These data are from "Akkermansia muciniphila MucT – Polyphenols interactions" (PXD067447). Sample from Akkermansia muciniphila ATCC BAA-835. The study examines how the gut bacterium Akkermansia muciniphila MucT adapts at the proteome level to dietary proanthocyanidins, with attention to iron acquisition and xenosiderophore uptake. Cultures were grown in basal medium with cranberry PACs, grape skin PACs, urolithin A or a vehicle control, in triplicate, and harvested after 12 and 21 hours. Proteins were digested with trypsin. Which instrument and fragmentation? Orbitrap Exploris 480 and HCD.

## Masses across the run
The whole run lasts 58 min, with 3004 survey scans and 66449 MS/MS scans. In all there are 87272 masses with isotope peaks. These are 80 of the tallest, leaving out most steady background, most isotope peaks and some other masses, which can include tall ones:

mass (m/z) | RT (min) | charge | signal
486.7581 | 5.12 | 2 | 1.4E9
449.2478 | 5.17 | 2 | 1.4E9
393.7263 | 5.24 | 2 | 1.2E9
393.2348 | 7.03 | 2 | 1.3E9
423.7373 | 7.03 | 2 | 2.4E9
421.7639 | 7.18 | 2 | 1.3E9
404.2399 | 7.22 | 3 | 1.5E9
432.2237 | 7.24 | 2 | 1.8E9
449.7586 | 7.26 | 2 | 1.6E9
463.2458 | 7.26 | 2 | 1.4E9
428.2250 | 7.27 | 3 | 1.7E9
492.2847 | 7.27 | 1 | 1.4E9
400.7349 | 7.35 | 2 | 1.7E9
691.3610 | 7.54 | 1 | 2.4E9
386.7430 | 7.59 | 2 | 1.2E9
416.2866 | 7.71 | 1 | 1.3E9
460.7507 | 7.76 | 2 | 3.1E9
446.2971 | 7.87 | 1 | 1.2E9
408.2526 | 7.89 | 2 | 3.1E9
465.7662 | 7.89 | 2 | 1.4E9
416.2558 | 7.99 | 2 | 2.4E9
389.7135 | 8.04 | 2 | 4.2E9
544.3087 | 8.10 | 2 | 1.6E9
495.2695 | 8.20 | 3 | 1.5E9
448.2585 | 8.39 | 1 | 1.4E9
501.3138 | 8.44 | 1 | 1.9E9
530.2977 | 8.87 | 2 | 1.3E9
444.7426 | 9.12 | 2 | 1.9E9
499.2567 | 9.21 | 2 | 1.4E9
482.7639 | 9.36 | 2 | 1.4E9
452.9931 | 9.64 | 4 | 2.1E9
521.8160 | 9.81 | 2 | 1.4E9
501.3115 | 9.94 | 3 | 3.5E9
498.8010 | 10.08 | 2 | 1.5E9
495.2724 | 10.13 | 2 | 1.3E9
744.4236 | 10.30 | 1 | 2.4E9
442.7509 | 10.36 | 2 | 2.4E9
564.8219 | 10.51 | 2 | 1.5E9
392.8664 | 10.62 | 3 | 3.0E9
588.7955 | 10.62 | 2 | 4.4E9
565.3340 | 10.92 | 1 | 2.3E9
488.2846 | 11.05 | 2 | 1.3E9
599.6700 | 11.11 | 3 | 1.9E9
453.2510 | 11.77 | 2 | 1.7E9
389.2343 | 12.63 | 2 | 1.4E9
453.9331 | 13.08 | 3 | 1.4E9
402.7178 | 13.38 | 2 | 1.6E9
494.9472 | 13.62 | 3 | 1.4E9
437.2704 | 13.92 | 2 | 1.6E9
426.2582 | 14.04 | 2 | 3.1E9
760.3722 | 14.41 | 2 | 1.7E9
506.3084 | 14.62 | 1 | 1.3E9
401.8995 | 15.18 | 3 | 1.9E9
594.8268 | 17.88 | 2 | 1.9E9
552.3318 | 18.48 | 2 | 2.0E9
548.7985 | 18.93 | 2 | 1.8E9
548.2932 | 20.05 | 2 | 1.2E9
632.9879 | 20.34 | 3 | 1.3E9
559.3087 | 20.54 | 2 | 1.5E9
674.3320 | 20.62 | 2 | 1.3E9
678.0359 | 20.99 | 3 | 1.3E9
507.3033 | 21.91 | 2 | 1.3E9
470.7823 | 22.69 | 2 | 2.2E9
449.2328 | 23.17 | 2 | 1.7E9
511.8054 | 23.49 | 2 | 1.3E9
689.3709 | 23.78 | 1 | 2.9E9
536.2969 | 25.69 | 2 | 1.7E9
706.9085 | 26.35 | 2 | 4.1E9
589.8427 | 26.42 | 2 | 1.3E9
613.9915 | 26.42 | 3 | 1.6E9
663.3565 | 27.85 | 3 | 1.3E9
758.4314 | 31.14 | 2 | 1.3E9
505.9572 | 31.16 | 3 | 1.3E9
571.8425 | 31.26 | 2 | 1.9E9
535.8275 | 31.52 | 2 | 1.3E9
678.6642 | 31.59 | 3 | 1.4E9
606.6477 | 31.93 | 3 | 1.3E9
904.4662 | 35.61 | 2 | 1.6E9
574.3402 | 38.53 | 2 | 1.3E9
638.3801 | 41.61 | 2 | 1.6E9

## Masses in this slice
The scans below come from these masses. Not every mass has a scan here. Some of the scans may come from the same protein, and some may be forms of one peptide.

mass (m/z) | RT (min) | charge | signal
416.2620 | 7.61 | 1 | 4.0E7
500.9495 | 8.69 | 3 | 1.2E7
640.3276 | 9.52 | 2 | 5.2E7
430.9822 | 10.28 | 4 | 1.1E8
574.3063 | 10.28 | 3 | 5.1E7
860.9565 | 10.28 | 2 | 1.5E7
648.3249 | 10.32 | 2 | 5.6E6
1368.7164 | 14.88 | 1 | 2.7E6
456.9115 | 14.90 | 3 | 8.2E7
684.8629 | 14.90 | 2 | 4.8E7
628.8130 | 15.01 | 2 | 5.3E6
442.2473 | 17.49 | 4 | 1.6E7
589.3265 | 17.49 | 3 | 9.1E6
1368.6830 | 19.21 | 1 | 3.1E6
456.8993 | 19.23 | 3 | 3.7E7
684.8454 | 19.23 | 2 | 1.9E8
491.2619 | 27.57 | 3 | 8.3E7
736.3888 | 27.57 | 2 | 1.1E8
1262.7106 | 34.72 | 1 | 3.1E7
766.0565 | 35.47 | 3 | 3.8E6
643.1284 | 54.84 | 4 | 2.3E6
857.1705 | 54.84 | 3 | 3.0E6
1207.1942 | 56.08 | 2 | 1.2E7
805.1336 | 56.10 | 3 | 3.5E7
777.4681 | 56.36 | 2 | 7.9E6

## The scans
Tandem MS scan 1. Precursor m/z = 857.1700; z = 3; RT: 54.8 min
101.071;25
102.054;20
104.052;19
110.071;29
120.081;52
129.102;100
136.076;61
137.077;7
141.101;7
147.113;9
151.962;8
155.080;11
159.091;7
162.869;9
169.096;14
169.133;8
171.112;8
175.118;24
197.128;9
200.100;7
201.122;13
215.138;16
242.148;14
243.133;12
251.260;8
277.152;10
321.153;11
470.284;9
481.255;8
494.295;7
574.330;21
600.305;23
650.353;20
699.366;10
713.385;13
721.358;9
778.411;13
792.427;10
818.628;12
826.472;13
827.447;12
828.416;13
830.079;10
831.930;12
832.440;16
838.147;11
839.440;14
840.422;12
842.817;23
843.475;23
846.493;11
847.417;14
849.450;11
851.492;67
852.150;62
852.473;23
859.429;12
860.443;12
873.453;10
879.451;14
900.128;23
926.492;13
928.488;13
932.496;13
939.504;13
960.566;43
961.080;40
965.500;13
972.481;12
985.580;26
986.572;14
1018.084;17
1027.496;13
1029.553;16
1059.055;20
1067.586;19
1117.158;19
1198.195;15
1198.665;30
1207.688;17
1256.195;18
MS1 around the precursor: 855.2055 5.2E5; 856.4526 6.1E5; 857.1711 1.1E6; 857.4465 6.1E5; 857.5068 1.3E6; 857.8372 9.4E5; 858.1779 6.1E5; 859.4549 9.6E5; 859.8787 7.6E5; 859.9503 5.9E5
Putative IDs:
  RGITGDILLQLLELRLDNVVYR 0.90
From: Small ribosomal subunit protein uS4 (rpsD, B2UNG3)
Ions assigned:
101.071 imm(Q)
102.054 imm(E)
136.076 imm(Y)
137.077 imm(Y) isotope
175.118 y(1)
321.153 y(2)-NH3
470.284 b(9)(2+)
574.330 y(9)(2+)
600.305 b(6)
650.353 y(5)
713.385 b(7)
826.472 b(8)
846.493 b(15)(2+)
851.492 precursor-NH3(3+)
860.443 y(7)-H2O
960.566 b(17)(2+)
985.580 y(16)(2+)
1198.195 b(21)(2+)
1198.665 y(21)-NH3(2+)

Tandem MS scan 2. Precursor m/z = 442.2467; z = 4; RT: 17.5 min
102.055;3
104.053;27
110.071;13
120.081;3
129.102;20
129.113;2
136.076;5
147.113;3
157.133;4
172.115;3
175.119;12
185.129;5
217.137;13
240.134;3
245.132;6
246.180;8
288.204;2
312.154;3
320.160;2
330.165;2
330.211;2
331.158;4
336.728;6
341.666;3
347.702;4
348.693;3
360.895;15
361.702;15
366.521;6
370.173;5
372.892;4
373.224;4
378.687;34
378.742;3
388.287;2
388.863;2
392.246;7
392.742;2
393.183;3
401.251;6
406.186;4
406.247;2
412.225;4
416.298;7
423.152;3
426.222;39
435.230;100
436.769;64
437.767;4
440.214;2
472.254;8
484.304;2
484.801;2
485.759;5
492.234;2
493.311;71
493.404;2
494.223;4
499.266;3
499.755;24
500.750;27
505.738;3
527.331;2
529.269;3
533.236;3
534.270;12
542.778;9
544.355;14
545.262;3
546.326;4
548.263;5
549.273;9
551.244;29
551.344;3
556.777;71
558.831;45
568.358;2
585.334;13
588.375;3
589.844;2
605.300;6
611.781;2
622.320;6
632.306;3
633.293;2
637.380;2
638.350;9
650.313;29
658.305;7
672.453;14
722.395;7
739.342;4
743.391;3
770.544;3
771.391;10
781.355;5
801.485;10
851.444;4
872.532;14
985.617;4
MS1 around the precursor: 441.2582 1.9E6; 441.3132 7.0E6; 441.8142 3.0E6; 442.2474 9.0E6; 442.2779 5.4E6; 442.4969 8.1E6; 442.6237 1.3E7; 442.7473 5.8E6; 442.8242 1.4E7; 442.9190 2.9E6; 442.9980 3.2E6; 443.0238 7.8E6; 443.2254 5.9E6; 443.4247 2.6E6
Putative IDs:
  KSDYGVMLAEKQKLR 0.99
From: Small ribosomal subunit protein uS4 (rpsD, B2UNG3)
Ions assigned:
102.055 imm(E)
104.053 imm(M)
129.113 imm(R)
136.076 imm(Y)
175.119 y(1)
288.204 y(2)
320.160 YGV internal
331.158 b(3)
336.728 y(5)(2+)
372.892 y(9)(3+)
373.224 y(9)(3+) isotope
392.246 y(6)-H2O(2+)
392.742 y(6)-NH3(2+)
401.251 y(6)(2+)
416.298 y(3)
423.152 SDYG internal
436.769 y(7)(2+)
484.304 y(8)-H2O(2+)
484.801 y(8)-NH3(2+)
493.311 y(8)(2+)
494.223 b(4)
527.331 y(4)-NH3
533.236 b(5)-H2O
544.355 y(4)
551.244 b(5)
558.831 y(9)(2+)
622.320 a(6)
632.306 b(6)-H2O
633.293 b(6)-NH3
650.313 b(6)
672.453 y(5)
781.355 b(7)
801.485 y(6)
872.532 y(7)
985.617 y(8)

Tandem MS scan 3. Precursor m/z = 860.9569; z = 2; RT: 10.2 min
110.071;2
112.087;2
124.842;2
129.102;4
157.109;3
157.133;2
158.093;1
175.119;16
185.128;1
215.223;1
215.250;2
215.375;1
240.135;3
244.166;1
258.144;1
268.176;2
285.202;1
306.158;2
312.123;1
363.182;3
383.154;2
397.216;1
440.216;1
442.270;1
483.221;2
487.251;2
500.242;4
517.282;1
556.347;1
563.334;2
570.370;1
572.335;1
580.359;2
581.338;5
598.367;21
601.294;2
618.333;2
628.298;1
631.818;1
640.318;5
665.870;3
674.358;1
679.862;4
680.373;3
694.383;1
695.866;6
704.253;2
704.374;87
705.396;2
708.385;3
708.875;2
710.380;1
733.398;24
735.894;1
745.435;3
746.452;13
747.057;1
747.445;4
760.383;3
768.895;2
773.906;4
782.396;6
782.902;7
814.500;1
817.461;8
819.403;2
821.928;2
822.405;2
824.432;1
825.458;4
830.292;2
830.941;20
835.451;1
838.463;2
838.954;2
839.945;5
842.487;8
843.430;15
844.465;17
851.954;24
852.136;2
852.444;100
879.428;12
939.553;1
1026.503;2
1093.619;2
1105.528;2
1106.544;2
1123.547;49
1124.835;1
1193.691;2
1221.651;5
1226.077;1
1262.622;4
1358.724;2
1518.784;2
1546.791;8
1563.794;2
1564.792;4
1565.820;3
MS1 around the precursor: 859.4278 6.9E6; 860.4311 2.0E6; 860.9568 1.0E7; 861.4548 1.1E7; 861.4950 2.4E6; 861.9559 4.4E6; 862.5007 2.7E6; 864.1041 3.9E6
Putative IDs:
  ALEKRPFPPGQHGMR 0.99
From: Small ribosomal subunit protein uS4 (rpsD, B2UNG3)
Ions assigned:
110.071 imm(H)
112.087 imm(R-NH3)
157.109 y(1)-H2O
157.133 a(2)
158.093 y(1)-NH3
175.119 y(1)
185.128 b(2)
240.135 EK-H2O internal
258.144 EK internal
285.202 KR internal
306.158 y(2)
363.182 y(3)
440.216 y(8)(2+)
442.270 b(4)
483.221 y(4)-NH3
500.242 y(4)
570.370 a(5)
580.359 b(5)-H2O
581.338 b(5)-NH3
598.367 b(5)
628.298 y(5)
631.818 y(11)-NH3(2+)
640.318 y(11)(2+)
679.862 b(12)(2+)
695.866 y(12)-NH3(2+)
704.374 y(12)(2+)
708.385 b(13)(2+)
760.383 y(13)-NH3(2+)
768.895 y(13)(2+)
773.906 b(14)(2+)
825.458 b(7)-NH3
842.487 b(7)
851.954 precursor-H2O(2+)
852.444 precursor-NH3(2+)
879.428 y(8)
939.553 b(8)
1026.503 y(9)
1093.619 b(10)
1123.547 y(10)
1221.651 b(11)
1262.622 y(11)-NH3
1358.724 b(12)
1518.784 y(13)-H2O
1546.791 b(14)

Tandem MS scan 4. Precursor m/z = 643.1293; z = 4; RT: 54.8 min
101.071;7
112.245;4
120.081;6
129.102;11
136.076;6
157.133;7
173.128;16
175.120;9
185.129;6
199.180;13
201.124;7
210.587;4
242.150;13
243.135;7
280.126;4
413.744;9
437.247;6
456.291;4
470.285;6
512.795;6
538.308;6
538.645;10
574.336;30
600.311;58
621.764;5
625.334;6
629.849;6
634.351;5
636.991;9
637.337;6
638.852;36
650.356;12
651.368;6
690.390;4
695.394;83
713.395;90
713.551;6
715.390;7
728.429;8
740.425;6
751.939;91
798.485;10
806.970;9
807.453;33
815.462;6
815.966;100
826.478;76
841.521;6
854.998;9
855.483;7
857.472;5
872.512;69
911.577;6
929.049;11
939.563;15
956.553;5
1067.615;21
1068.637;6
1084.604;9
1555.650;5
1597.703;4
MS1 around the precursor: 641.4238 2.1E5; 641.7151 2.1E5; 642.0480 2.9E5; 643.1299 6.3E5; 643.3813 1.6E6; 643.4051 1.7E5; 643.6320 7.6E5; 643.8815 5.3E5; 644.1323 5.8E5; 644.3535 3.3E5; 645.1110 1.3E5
The same neutral mass as scan 1, at another charge and at about the same time. Recurring here: scan 1's b(6), b(7), b(8), b(9)(2+), y(1), y(5) and y(9)(2+).
Putative IDs:
  RGITGDILLQLLELRLDNVVYR 0.99
From: Small ribosomal subunit protein uS4 (rpsD, B2UNG3)
Ions assigned:
101.071 imm(Q)
136.076 imm(Y)
175.120 y(1)
242.150 LQ internal
243.135 LE internal
413.744 b(8)(2+)
437.247 y(3)
470.285 b(9)(2+)
574.336 y(9)(2+)
600.311 b(6)
629.849 y(10)-H2O(2+)
638.852 y(10)(2+)
650.356 y(5)
695.394 y(11)(2+)
713.395 b(7)
751.939 y(12)(2+)
798.485 a(8)
806.970 y(13)-H2O(2+)
807.453 y(13)-NH3(2+)
815.966 y(13)(2+)
826.478 b(8)
872.512 y(14)(2+)
929.049 y(15)(2+)
939.563 b(9)
1067.615 b(10)

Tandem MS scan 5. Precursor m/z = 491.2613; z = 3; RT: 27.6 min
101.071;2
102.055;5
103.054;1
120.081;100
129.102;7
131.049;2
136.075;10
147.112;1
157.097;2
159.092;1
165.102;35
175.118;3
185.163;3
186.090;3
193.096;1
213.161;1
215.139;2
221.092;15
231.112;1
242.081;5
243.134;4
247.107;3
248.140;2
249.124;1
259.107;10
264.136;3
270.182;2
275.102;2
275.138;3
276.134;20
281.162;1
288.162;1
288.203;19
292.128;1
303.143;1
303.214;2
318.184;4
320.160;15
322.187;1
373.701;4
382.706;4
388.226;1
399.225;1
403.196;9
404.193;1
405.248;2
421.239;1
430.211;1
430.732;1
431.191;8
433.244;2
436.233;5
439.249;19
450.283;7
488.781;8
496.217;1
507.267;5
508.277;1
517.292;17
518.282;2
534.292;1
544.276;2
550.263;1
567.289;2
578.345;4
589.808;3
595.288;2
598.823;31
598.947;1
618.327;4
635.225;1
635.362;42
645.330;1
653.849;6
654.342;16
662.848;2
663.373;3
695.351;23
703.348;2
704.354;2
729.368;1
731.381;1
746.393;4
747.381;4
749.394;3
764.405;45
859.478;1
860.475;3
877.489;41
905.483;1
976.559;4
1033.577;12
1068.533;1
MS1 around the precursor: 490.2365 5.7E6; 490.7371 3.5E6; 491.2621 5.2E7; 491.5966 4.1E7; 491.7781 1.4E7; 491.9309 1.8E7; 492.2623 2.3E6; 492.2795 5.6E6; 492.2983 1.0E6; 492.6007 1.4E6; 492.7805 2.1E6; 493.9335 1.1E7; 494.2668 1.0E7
Putative IDs:
  FQYGVLEGQFRK 0.99
From: Small ribosomal subunit protein uS4 (rpsD, B2UNG3)
Ions assigned:
101.071 imm(Q)
102.055 imm(E)
120.081 imm(F)
129.102 y(1)-H2O
136.075 imm(Y)
147.112 y(1)
157.097 GV internal
185.163 VL-CO internal
193.096 YG-CO internal
213.161 VL internal
215.139 LE-CO internal
221.092 YG internal
243.134 LE internal
248.140 a(2)
259.107 b(2)-NH3
264.136 QY-CO internal
270.182 GVL internal
276.134 b(2)
281.162 y(4)-NH3(2+)
292.128 QY internal
303.214 y(2)
318.184 y(5)(2+)
320.160 YGV internal
373.701 y(6)-H2O(2+)
382.706 y(6)(2+)
399.225 GVLE internal
430.732 y(7)-NH3(2+)
433.244 YGVL internal
439.249 y(7)(2+)
450.283 y(3)
488.781 y(8)(2+)
496.217 b(4)
517.292 y(9)(2+)
567.289 a(5)
578.345 y(4)
595.288 b(5)
598.823 y(10)(2+)
635.362 y(5)
653.849 y(11)-H2O(2+)
662.848 y(11)(2+)
746.393 y(6)-H2O
747.381 y(6)-NH3
764.405 y(6)
859.478 y(7)-H2O
877.489 y(7)
976.559 y(8)
1033.577 y(9)

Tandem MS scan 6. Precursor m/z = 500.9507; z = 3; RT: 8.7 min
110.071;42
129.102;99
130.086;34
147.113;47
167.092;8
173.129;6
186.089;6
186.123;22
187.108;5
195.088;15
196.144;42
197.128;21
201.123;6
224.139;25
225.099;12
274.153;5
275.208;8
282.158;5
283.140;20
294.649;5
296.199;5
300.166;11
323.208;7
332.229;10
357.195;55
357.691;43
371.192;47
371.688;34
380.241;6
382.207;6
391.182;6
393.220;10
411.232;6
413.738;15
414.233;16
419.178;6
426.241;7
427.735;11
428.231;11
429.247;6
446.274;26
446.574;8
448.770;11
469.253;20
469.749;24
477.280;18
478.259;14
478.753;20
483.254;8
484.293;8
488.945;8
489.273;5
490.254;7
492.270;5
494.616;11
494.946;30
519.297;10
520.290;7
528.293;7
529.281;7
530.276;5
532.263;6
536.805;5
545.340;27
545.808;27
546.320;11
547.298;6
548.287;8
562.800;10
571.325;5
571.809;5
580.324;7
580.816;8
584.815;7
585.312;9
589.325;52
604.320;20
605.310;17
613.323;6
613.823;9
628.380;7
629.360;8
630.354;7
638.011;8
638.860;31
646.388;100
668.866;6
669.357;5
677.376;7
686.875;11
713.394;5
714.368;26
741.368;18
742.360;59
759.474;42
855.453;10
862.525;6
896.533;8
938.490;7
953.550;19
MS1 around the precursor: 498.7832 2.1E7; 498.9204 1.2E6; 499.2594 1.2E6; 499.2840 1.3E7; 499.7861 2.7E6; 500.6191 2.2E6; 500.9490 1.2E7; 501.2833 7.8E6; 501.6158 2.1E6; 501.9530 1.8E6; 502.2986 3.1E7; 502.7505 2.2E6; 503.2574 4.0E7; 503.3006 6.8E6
Putative IDs:
  (-17.03)-QLVSHGHITVNGKK 0.99
From: Small ribosomal subunit protein uS4 (rpsD, B2UNG3)
Ions assigned:
110.071 imm(H)
129.102 y(1)-H2O
130.086 y(1)-NH3
147.113 y(1)
167.092 HG-CO internal
173.129 TV-CO internal
186.123 GK internal
187.108 VS internal
195.088 HG internal
197.128 a(2)
201.123 TV internal
225.099 SH internal
275.208 y(2)
296.199 a(3)
300.166 NGK internal
332.229 y(3)
371.688 b(7)(2+)
380.241 y(7)(2+)
393.220 b(4)-H2O
411.232 b(4)
419.178 SHGH internal
426.241 y(12)(3+)
428.231 b(8)(2+)
429.247 y(4)-NH3
446.274 y(4)
448.770 y(8)(2+)
469.749 b(9)-H2O(2+)
477.280 y(9)(2+)
478.753 b(9)(2+)
494.946 precursor-H2O(3+)
520.290 a(5)
528.293 b(10)(2+)
530.276 b(5)-H2O
536.805 y(10)-H2O(2+)
545.340 y(5)
545.808 y(10)(2+)
548.287 b(5)
580.324 y(11)-H2O(2+)
580.816 y(11)-NH3(2+)
585.312 b(11)(2+)
589.325 y(11)(2+)
605.310 b(6)
613.823 b(12)(2+)
628.380 y(6)-H2O
629.360 y(6)-NH3
630.354 y(12)-NH3(2+)
638.860 y(12)(2+)
646.388 y(6)
668.866 b(13)-H2O(2+)
669.357 b(13)-NH3(2+)
686.875 y(13)-NH3(2+)
714.368 a(7)
742.360 b(7)
759.474 y(7)
855.453 b(8)
896.533 y(8)
938.490 b(9)-H2O
953.550 y(9)

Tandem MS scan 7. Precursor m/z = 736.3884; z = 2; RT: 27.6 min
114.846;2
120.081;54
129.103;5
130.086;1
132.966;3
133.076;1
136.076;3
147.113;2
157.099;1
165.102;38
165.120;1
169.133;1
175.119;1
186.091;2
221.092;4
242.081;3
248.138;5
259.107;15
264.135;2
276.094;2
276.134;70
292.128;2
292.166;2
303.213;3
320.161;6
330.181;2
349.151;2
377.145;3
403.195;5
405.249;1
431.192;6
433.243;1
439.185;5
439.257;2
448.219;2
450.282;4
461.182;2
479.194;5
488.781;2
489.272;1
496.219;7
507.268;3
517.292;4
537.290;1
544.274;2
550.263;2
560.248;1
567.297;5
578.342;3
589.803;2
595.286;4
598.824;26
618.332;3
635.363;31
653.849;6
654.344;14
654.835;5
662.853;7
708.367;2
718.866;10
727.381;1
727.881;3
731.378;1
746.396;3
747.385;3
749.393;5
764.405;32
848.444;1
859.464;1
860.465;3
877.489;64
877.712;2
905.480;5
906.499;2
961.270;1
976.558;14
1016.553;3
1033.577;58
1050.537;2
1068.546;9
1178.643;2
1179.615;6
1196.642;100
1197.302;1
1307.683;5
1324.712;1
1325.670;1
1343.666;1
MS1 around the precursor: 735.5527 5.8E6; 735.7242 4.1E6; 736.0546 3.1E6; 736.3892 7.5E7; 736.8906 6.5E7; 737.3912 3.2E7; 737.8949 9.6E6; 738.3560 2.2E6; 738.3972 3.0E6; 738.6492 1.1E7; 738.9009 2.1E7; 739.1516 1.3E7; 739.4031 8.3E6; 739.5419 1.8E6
Same neutral mass as scan 5, in a different charge state and at about the same time. The peaks in common include scan 5's y(6), y(7), y(8), y(8)(2+), y(9), y(9)(2+), y(10)(2+) and y(11)(2+).
Putative IDs:
  FQYGVLEGQFRK 0.99
From: Small ribosomal subunit protein uS4 (rpsD, B2UNG3)
Ions assigned:
120.081 imm(F)
129.103 y(1)-H2O
130.086 y(1)-NH3
136.076 imm(Y)
147.113 y(1)
221.092 YG internal
248.138 a(2)
259.107 b(2)-NH3
264.135 QY-CO internal
276.134 b(2)
292.128 QY internal
303.213 y(2)
320.161 YGV internal
349.151 QYG internal
433.243 YGVL internal
448.219 QYGV internal
450.282 y(3)
479.194 b(4)-NH3
488.781 y(8)(2+)
496.219 b(4)
517.292 y(9)(2+)
578.342 y(4)
595.286 b(5)
598.824 y(10)(2+)
618.332 y(5)-NH3
635.363 y(5)
653.849 y(11)-H2O(2+)
654.344 y(11)-NH3(2+)
662.853 y(11)(2+)
708.367 b(6)
727.381 precursor-H2O(2+)
727.881 precursor-NH3(2+)
746.396 y(6)-H2O
747.385 y(6)-NH3
764.405 y(6)
860.465 y(7)-NH3
877.489 y(7)
976.558 y(8)
1016.553 y(9)-NH3
1033.577 y(9)
1179.615 y(10)-NH3
1196.642 y(10)
1307.683 y(11)-NH3
1324.712 y(11)
1325.670 b(11)

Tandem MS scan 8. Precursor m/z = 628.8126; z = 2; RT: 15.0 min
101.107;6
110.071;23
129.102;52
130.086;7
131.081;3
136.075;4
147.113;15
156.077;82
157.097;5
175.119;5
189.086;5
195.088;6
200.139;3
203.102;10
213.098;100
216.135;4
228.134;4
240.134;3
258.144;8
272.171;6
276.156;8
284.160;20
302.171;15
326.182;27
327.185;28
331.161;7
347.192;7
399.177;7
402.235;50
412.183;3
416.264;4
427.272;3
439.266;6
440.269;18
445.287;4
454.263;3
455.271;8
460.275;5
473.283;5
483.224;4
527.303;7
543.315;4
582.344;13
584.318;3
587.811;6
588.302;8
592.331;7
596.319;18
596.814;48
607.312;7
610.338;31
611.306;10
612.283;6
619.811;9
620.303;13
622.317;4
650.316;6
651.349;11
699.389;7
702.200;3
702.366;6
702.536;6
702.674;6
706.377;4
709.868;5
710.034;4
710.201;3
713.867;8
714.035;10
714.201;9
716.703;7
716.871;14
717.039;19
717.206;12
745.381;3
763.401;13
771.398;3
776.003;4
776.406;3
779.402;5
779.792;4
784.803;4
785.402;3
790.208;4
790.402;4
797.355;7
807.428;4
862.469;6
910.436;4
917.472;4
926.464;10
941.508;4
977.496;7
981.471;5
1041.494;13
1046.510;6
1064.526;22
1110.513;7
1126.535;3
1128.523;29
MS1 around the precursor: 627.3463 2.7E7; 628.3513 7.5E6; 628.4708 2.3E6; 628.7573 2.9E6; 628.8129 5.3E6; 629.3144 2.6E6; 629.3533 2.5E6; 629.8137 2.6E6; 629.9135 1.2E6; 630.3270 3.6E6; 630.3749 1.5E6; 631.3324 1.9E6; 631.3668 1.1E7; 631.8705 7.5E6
Putative IDs:
  KSDYGVM(+15.99)LAEK 0.99
From: Small ribosomal subunit protein uS4 (rpsD, B2UNG3)
Ions assigned:
101.107 a(1)
129.102 y(1)-H2O
130.086 y(1)-NH3
136.075 imm(Y)
147.113 y(1)
216.135 b(2)
258.144 y(2)-H2O
276.156 y(2)
331.161 b(3)
347.192 y(3)
399.177 b(7)(2+)
460.275 y(4)
543.315 y(5)-CH4SO
596.814 precursor-CH4SO(2+)
607.312 y(5)
619.811 precursor-H2O(2+)
620.303 precursor-NH3(2+)
622.317 a(6)
650.316 b(6)
706.377 y(6)
763.401 y(7)
797.355 b(7)
862.469 y(8)-CH4SO
910.436 b(8)
917.472 b(9)-CH4SO
926.464 y(8)
977.496 y(9)-CH4SO
981.471 b(9)
1041.494 y(9)
1046.510 b(10)-CH4SO
1064.526 y(10)-CH4SO
1110.513 b(10)
1128.523 y(10)

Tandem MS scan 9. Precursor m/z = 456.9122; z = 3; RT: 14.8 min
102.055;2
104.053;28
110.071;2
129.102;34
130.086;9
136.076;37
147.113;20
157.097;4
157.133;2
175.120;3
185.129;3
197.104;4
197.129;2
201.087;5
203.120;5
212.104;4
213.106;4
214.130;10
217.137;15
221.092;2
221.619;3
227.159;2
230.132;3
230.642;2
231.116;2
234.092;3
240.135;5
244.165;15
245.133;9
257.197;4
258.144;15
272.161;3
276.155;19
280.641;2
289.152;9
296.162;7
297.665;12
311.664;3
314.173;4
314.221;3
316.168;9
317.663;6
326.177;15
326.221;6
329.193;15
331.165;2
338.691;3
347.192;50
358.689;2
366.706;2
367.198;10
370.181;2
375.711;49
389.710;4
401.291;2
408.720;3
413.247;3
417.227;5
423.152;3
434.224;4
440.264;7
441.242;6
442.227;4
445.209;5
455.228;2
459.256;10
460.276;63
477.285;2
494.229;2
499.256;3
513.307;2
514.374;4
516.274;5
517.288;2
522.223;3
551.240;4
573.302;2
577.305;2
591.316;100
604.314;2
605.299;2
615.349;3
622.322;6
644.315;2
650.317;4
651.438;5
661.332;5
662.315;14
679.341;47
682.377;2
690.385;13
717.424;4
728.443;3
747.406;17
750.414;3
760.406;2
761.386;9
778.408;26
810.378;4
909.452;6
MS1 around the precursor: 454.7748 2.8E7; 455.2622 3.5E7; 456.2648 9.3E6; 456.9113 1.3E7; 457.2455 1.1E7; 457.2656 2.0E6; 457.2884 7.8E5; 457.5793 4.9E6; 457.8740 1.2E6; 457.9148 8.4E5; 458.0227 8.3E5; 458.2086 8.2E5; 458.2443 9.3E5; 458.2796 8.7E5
Compared with scan 8, this peptide measures about 112.10 Da heavier. Shared peaks include that scan's y(1), y(2), y(3) and y(4). Moved by the same mass, divided by the ion's charge: that scan's b(7) to 909.452 (b(8) here), b(7)(2+) to 455.228 (b(8)(2+) here).
Putative IDs:
  KKSDYGVMLAEK 0.99
From: Small ribosomal subunit protein uS4 (rpsD, B2UNG3)
Ions assigned:
102.055 imm(E)
104.053 imm(M)
129.102 b(2)(2+)
130.086 y(1)-NH3
136.076 imm(Y)
147.113 y(1)
157.097 GV internal
157.133 LA-CO internal
185.129 LA internal
201.087 AE internal
203.120 VM-CO internal
217.137 ML-CO internal
221.092 YG internal
221.619 b(4)-NH3(2+)
230.132 b(4)(2+)
230.642 y(4)(2+)
231.116 VM internal
245.133 ML internal
257.197 b(2)
258.144 y(2)-H2O
276.155 y(2)
296.162 y(5)(2+)
311.664 b(5)(2+)
314.173 LAE internal
316.168 MLA internal
326.221 b(3)-H2O
331.165 b(6)-H2O(2+)
347.192 y(3)
389.710 b(7)(2+)
423.152 SDYG internal
441.242 b(4)-H2O
442.227 b(4)-NH3
445.209 MLAE internal
455.228 b(8)(2+)
459.256 b(4)
460.276 y(4)
573.302 y(5)-H2O
591.316 y(5)
604.314 b(5)-H2O
622.322 b(5)
661.332 b(6)-H2O
662.315 b(6)-NH3
679.341 b(6)
690.385 y(6)
747.406 y(7)
750.414 a(7)
760.406 b(7)-H2O
761.386 b(7)-NH3
778.408 b(7)
909.452 b(8)

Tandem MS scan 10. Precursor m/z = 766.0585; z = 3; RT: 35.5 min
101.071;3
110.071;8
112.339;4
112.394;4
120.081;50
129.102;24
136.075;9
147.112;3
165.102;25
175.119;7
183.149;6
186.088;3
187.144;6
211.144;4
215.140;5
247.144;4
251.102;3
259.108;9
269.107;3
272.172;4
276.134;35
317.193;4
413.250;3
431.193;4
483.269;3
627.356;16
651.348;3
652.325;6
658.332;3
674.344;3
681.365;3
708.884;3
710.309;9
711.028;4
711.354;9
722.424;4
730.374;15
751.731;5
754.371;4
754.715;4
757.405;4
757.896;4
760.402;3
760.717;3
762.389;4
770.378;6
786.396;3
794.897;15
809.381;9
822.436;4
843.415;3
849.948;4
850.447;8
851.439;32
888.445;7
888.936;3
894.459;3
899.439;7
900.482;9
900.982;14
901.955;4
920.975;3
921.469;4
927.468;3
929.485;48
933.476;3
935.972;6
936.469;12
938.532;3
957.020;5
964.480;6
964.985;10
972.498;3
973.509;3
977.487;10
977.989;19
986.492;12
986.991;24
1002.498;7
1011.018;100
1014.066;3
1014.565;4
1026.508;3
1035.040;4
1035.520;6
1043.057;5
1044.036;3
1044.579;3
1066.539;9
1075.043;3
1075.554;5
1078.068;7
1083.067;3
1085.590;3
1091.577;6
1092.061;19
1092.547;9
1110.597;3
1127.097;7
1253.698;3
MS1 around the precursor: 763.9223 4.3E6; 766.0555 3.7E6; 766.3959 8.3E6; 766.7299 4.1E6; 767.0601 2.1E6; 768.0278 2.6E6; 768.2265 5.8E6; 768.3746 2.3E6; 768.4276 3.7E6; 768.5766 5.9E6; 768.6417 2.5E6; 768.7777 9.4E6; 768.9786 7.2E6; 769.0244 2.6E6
Relative to scan 7, the neutral mass is about 824.39 Da heavier. Recurring here: that scan's b(2). Moved by the same mass, divided by the ion's charge: that scan's y(8)(2+) to 900.982 (y(15)(2+) here), y(9)(2+) to 929.485 (y(16)(2+) here), y(10)(2+) to 1011.018 (y(17)(2+) here), y(11)(2+) to 1075.043 (y(18)(2+) here).
Putative IDs:
  FQYGVLEGQFRKYYAEAAR 0.99
From: Small ribosomal subunit protein uS4 (rpsD, B2UNG3)
Ions assigned:
101.071 imm(Q)
120.081 imm(F)
136.075 imm(Y)
175.119 y(1)
186.088 GQ internal
259.108 b(2)-NH3
276.134 b(2)
317.193 y(3)
674.344 y(17)(3+)
730.374 y(12)(2+)
794.897 y(13)(2+)
851.439 y(14)(2+)
900.982 y(15)(2+)
920.975 y(16)-NH3(2+)
921.469 y(16)-NH3(2+) isotope
929.485 y(16)(2+)
1002.498 y(17)-NH3(2+)
1011.018 y(17)(2+)
1066.539 y(18)-NH3(2+)
1075.043 y(18)(2+)
1075.554 y(18)(2+) isotope

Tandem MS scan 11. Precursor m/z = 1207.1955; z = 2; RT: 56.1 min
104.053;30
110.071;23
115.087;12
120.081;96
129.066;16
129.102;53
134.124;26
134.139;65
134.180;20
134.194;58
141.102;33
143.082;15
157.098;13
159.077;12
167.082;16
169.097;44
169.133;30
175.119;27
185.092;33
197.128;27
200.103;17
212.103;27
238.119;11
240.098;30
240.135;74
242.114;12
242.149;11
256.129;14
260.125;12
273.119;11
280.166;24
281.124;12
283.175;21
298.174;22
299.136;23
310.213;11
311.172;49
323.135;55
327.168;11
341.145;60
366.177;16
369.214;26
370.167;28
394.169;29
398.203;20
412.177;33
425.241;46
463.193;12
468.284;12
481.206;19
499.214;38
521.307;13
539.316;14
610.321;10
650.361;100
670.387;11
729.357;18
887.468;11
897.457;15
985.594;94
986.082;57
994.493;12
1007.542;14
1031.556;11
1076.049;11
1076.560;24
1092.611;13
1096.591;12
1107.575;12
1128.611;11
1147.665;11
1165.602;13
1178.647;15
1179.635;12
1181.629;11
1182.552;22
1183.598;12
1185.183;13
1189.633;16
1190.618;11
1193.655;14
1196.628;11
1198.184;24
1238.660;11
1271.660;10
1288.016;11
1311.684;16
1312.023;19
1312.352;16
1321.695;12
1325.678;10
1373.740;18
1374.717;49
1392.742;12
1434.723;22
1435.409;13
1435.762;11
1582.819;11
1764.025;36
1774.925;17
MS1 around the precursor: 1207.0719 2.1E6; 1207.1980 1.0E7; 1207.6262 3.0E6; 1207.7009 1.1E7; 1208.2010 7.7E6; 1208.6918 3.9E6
Against scan 1, the neutral mass is about 156.11 Da lighter. The peaks in common include scan 1's y(1), y(5) and y(16)(2+).
Putative IDs:
  GITGDILLQLLELRLDNVVYR 0.90
From: Small ribosomal subunit protein uS4 (rpsD, B2UNG3)
Ions assigned:
175.119 y(1)
311.172 b(4)-H2O
650.361 y(5)
985.594 y(16)(2+)
1147.665 y(9)
1198.184 precursor-H2O(2+)
1764.025 b(16)

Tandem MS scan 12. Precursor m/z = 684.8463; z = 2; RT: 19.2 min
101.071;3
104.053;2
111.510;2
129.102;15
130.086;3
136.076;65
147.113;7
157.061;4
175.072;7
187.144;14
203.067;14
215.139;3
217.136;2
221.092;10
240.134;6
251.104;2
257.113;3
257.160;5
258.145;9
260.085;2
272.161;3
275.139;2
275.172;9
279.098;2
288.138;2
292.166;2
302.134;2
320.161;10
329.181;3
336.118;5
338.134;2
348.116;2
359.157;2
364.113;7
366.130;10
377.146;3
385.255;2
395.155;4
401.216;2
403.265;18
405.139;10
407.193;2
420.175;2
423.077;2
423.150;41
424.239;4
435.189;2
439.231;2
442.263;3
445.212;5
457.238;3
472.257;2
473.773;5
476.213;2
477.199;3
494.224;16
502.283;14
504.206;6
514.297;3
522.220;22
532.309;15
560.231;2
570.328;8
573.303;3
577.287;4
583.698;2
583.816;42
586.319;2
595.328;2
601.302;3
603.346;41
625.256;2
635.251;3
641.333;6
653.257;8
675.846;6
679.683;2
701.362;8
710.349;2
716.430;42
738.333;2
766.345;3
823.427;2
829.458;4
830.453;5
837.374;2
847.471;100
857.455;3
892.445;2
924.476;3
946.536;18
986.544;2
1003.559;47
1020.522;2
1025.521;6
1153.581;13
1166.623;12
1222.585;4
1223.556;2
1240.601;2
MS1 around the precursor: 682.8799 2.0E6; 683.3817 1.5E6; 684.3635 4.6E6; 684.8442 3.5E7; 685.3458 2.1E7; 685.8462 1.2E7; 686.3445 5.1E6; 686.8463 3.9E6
Putative IDs:
  SDYGVMLAEKQK 0.99
From: Small ribosomal subunit protein uS4 (rpsD, B2UNG3)
Ions assigned:
101.071 imm(Q)
104.053 imm(M)
129.102 y(1)-H2O
130.086 y(1)-NH3
136.076 imm(Y)
147.113 y(1)
175.072 a(2)
203.067 b(2)
221.092 YG internal
251.104 DY-CO internal
257.160 y(2)-H2O
258.145 y(2)-NH3
275.172 y(2)
279.098 DY internal
288.138 GVM internal
320.161 YGV internal
329.181 AEK internal
336.118 DYG internal
338.134 a(3)
348.116 b(3)-H2O
366.130 b(3)
385.255 y(3)-H2O
395.155 a(4)
403.265 y(3)
405.139 b(4)-H2O
423.150 b(4)
424.239 y(7)(2+)
435.189 DYGV internal
442.263 LAEK internal
445.212 MLAE internal
457.238 AEKQ internal
473.773 y(8)(2+)
494.224 a(5)
502.283 y(9)(2+)
504.206 b(5)-H2O
514.297 y(4)-H2O
522.220 b(5)
532.309 y(4)
583.816 y(10)(2+)
586.319 y(5)-NH3
603.346 y(5)
635.251 b(6)-H2O
641.333 y(11)(2+)
653.257 b(6)
675.846 precursor-H2O(2+)
716.430 y(6)
766.345 b(7)
829.458 y(7)-H2O
837.374 b(8)
847.471 y(7)
946.536 y(8)
1003.559 y(9)
1166.623 y(10)
1222.585 b(11)
Probably mixed in: TIGATTLDEYRK/2 at m/z 684.36, with b(2) 215.139, b(3) 272.161, y(5) 710.349, y(6) 823.427, y(7) 924.476, y(8) 1025.521, y(10) 1153.581

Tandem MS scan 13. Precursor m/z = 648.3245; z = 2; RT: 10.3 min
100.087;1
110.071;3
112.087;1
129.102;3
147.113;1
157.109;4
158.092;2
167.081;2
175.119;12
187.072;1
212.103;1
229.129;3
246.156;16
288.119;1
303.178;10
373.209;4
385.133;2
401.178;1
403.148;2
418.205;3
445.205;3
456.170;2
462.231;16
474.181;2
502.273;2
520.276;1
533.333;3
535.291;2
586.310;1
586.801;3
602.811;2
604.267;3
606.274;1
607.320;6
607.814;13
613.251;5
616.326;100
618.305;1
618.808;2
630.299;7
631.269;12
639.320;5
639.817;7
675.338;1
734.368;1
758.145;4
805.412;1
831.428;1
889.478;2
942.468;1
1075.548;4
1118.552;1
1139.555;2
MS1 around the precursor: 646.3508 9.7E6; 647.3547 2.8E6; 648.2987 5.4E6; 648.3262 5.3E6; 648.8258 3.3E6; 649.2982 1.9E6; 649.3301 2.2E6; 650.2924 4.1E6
Putative IDs:
  RPFPPGQHGM(+15.99)R 0.60
  other 0.40
From: Small ribosomal subunit protein uS4 (rpsD, B2UNG3), if the peptide is right
Ions assigned:
110.071 imm(H)
112.087 imm(R-NH3)
157.109 y(1)-H2O
158.092 y(1)-NH3
175.119 y(1)
616.326 precursor-CH4SO(2+)
639.320 precursor-H2O(2+)
639.817 precursor-NH3(2+)
734.368 y(7)-CH4SO
831.428 y(8)-CH4SO
1075.548 y(10)-CH4SO
1139.555 y(10)

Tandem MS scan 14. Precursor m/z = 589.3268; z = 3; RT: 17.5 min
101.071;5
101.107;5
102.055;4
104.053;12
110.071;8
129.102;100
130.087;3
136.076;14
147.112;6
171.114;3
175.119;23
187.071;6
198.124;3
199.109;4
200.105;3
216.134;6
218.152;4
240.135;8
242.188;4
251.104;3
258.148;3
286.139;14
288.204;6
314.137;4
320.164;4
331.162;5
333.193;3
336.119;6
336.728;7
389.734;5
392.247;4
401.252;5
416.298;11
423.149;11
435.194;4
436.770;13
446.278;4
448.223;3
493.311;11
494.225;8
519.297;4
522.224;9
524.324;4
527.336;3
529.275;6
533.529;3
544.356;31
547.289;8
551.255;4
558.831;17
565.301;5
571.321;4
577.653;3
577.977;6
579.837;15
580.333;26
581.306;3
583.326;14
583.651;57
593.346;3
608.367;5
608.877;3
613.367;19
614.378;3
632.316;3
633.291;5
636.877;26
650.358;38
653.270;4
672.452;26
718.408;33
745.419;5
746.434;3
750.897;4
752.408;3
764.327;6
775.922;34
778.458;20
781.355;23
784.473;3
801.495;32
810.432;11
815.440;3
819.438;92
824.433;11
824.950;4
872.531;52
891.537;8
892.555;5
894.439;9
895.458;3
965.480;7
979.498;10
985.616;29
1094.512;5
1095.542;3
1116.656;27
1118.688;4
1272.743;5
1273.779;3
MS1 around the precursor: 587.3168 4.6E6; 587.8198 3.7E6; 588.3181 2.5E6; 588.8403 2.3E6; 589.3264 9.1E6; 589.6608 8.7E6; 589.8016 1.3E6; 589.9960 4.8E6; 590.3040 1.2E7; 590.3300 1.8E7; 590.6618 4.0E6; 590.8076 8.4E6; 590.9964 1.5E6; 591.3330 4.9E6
The same neutral mass as scan 2, in a different charge state and at about the same time. Recurring here: that scan's y(5)(2+), y(6), y(6)(2+), y(7), y(7)(2+), y(8), y(8)(2+) and y(9)(2+).
Putative IDs:
  KSDYGVMLAEKQKLR 0.99
From: Small ribosomal subunit protein uS4 (rpsD, B2UNG3)
Ions assigned:
101.071 imm(Q)
101.107 a(1)
102.055 imm(E)
104.053 imm(M)
136.076 imm(Y)
175.119 y(1)
198.124 b(2)-H2O
199.109 b(2)-NH3
216.134 b(2)
242.188 KL internal
288.204 y(2)
314.137 b(3)-NH3
331.162 b(3)
336.119 DYG internal
336.728 y(5)(2+)
392.247 y(6)-H2O(2+)
401.252 y(6)(2+)
416.298 y(3)
423.149 SDYG internal
436.770 y(7)(2+)
493.311 y(8)(2+)
494.225 b(4)
527.336 y(4)-NH3
544.356 y(4)
558.831 y(9)(2+)
583.326 precursor-H2O(3+)
583.651 precursor-NH3(3+)
608.367 y(10)(2+)
633.291 b(6)-NH3
636.877 y(11)(2+)
672.452 y(5)
718.408 y(12)(2+)
764.327 b(7)-NH3
775.922 y(13)(2+)
781.355 b(7)
784.473 y(6)-NH3
801.495 y(6)
810.432 y(14)-H2O(2+)
819.438 y(14)(2+)
872.531 y(7)
894.439 b(8)
965.480 b(9)
985.616 y(8)
1094.512 b(10)
1116.656 y(9)
1272.743 y(11)

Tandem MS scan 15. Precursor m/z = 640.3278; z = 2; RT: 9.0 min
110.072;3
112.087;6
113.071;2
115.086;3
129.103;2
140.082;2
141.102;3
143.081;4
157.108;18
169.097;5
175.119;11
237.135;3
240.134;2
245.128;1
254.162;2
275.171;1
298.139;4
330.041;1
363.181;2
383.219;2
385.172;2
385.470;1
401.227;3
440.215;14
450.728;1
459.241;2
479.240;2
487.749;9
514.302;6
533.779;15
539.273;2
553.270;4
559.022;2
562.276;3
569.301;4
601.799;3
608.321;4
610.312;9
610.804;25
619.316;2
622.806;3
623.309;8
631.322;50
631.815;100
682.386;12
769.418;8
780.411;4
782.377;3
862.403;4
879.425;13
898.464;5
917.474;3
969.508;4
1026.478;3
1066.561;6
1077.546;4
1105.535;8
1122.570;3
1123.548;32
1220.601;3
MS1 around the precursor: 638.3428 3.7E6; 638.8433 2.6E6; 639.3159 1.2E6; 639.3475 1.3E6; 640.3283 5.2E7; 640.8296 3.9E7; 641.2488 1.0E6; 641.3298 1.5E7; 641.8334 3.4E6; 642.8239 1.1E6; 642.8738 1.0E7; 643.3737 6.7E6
Against scan 3, this peptide measures about 441.26 Da lighter. Shared peaks include that scan's y(1), y(3), y(8), y(8)(2+) and y(10). Shifted by that mass, divided by the ion's charge: scan 3's b(7) to 401.227 (b(3) here), b(12) to 917.474 (b(8) here), b(12)(2+) to 459.241 (b(8)(2+) here), b(13)(2+) to 487.749 (b(9)(2+) here), b(14) to 1105.535 (b(10) here).
Putative IDs:
  RPFPPGQHGMR 0.99
From: Small ribosomal subunit protein uS4 (rpsD, B2UNG3)
Ions assigned:
110.072 imm(H)
112.087 imm(R-NH3)
157.108 y(1)-H2O
175.119 y(1)
237.135 b(2)-NH3
245.128 PF internal
254.162 b(2)
363.181 y(3)
383.219 b(3)-H2O
401.227 b(3)
440.215 y(8)(2+)
450.728 b(8)-NH3(2+)
459.241 b(8)(2+)
479.240 b(9)-NH3(2+)
487.749 b(9)(2+)
553.270 b(10)(2+)
562.276 y(10)(2+)
631.322 precursor-H2O(2+)
631.815 precursor-NH3(2+)
780.411 b(7)
782.377 y(7)
862.403 y(8)-NH3
879.425 y(8)
917.474 b(8)
1077.546 a(10)
1105.535 b(10)
1123.548 y(10)

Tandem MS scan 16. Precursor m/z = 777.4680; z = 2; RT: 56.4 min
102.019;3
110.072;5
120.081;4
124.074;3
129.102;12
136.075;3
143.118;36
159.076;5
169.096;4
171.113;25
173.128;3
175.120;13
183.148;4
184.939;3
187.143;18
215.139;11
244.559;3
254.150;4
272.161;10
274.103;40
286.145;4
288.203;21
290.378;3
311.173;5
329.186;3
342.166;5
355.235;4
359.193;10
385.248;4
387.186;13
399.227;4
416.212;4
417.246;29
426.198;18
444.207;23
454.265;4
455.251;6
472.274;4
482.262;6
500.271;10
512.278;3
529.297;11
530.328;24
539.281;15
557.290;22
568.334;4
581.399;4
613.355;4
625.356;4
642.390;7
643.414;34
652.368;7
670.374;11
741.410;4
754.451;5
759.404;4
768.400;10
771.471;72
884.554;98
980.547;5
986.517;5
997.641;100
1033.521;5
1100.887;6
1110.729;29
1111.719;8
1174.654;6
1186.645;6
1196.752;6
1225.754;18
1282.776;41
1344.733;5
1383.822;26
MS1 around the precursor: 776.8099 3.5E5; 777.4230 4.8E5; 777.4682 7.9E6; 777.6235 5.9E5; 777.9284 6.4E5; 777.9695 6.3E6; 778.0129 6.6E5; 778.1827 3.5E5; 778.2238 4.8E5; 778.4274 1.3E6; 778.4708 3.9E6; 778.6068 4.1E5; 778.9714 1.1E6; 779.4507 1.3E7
Putative IDs:
  GITGDILLQLLELR 0.99
From: Small ribosomal subunit protein uS4 (rpsD, B2UNG3)
Ions assigned:
143.118 a(2)
159.076 TG internal
171.113 b(2)
175.120 y(1)
187.143 IT-CO internal
215.139 IT internal
254.150 b(3)-H2O
272.161 b(3)
274.103 TGD internal
288.203 y(2)
311.173 b(4)-H2O
329.186 b(4)
355.235 LLQ internal
387.186 ITGD internal
399.227 GDIL internal
416.212 a(5)
417.246 y(3)
426.198 b(5)-H2O
444.207 b(5)
529.297 a(6)
530.328 y(4)
539.281 b(6)-H2O
557.290 b(6)
643.414 y(5)
652.368 b(7)-H2O
670.374 b(7)
754.451 y(6)-NH3
771.471 y(6)
884.554 y(7)
997.641 y(8)
1110.729 y(9)
1225.754 y(10)
1282.776 y(11)
1383.822 y(12)

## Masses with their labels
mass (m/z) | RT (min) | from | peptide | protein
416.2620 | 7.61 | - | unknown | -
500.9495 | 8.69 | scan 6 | (-17.03)-QLVSHGHITVNGKK | rpsD
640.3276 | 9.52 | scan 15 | RPFPPGQHGMR | rpsD
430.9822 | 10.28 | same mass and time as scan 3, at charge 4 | ALEKRPFPPGQHGMR | rpsD
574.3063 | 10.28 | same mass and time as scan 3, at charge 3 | ALEKRPFPPGQHGMR | rpsD
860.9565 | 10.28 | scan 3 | ALEKRPFPPGQHGMR | rpsD
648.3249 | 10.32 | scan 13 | RPFPPGQHGM(+15.99)R (uncertain) | rpsD, if the peptide is right
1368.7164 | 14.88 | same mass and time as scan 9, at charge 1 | KKSDYGVMLAEK | rpsD
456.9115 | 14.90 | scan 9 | KKSDYGVMLAEK | rpsD
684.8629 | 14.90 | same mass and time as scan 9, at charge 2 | KKSDYGVMLAEK | rpsD
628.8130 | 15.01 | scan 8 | KSDYGVM(+15.99)LAEK | rpsD
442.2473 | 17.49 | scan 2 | KSDYGVMLAEKQKLR | rpsD
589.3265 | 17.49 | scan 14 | KSDYGVMLAEKQKLR | rpsD
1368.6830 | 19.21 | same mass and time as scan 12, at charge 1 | SDYGVMLAEKQK | rpsD
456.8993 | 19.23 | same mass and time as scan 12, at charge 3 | SDYGVMLAEKQK | rpsD
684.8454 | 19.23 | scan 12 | SDYGVMLAEKQK | rpsD
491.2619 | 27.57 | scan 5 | FQYGVLEGQFRK | rpsD
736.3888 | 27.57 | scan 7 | FQYGVLEGQFRK | rpsD
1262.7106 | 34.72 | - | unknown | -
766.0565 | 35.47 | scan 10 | FQYGVLEGQFRKYYAEAAR | rpsD
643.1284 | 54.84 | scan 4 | RGITGDILLQLLELRLDNVVYR | rpsD
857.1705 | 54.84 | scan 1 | RGITGDILLQLLELRLDNVVYR | rpsD
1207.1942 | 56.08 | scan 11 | GITGDILLQLLELRLDNVVYR | rpsD
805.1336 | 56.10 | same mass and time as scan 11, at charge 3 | GITGDILLQLLELRLDNVVYR | rpsD
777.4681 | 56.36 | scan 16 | GITGDILLQLLELR | rpsD

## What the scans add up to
- Scans 1, 2, 3, 4, 5, 6, 7, 8, 9, 10, 11, 12, 14, 15 and 16: 12 peptides of Small ribosomal subunit protein uS4 (rpsD, B2UNG3). These scans cover residues 25-39, 44-78, 80-101 and 113-126 of its 203 residues. Scan 13 may belong here too.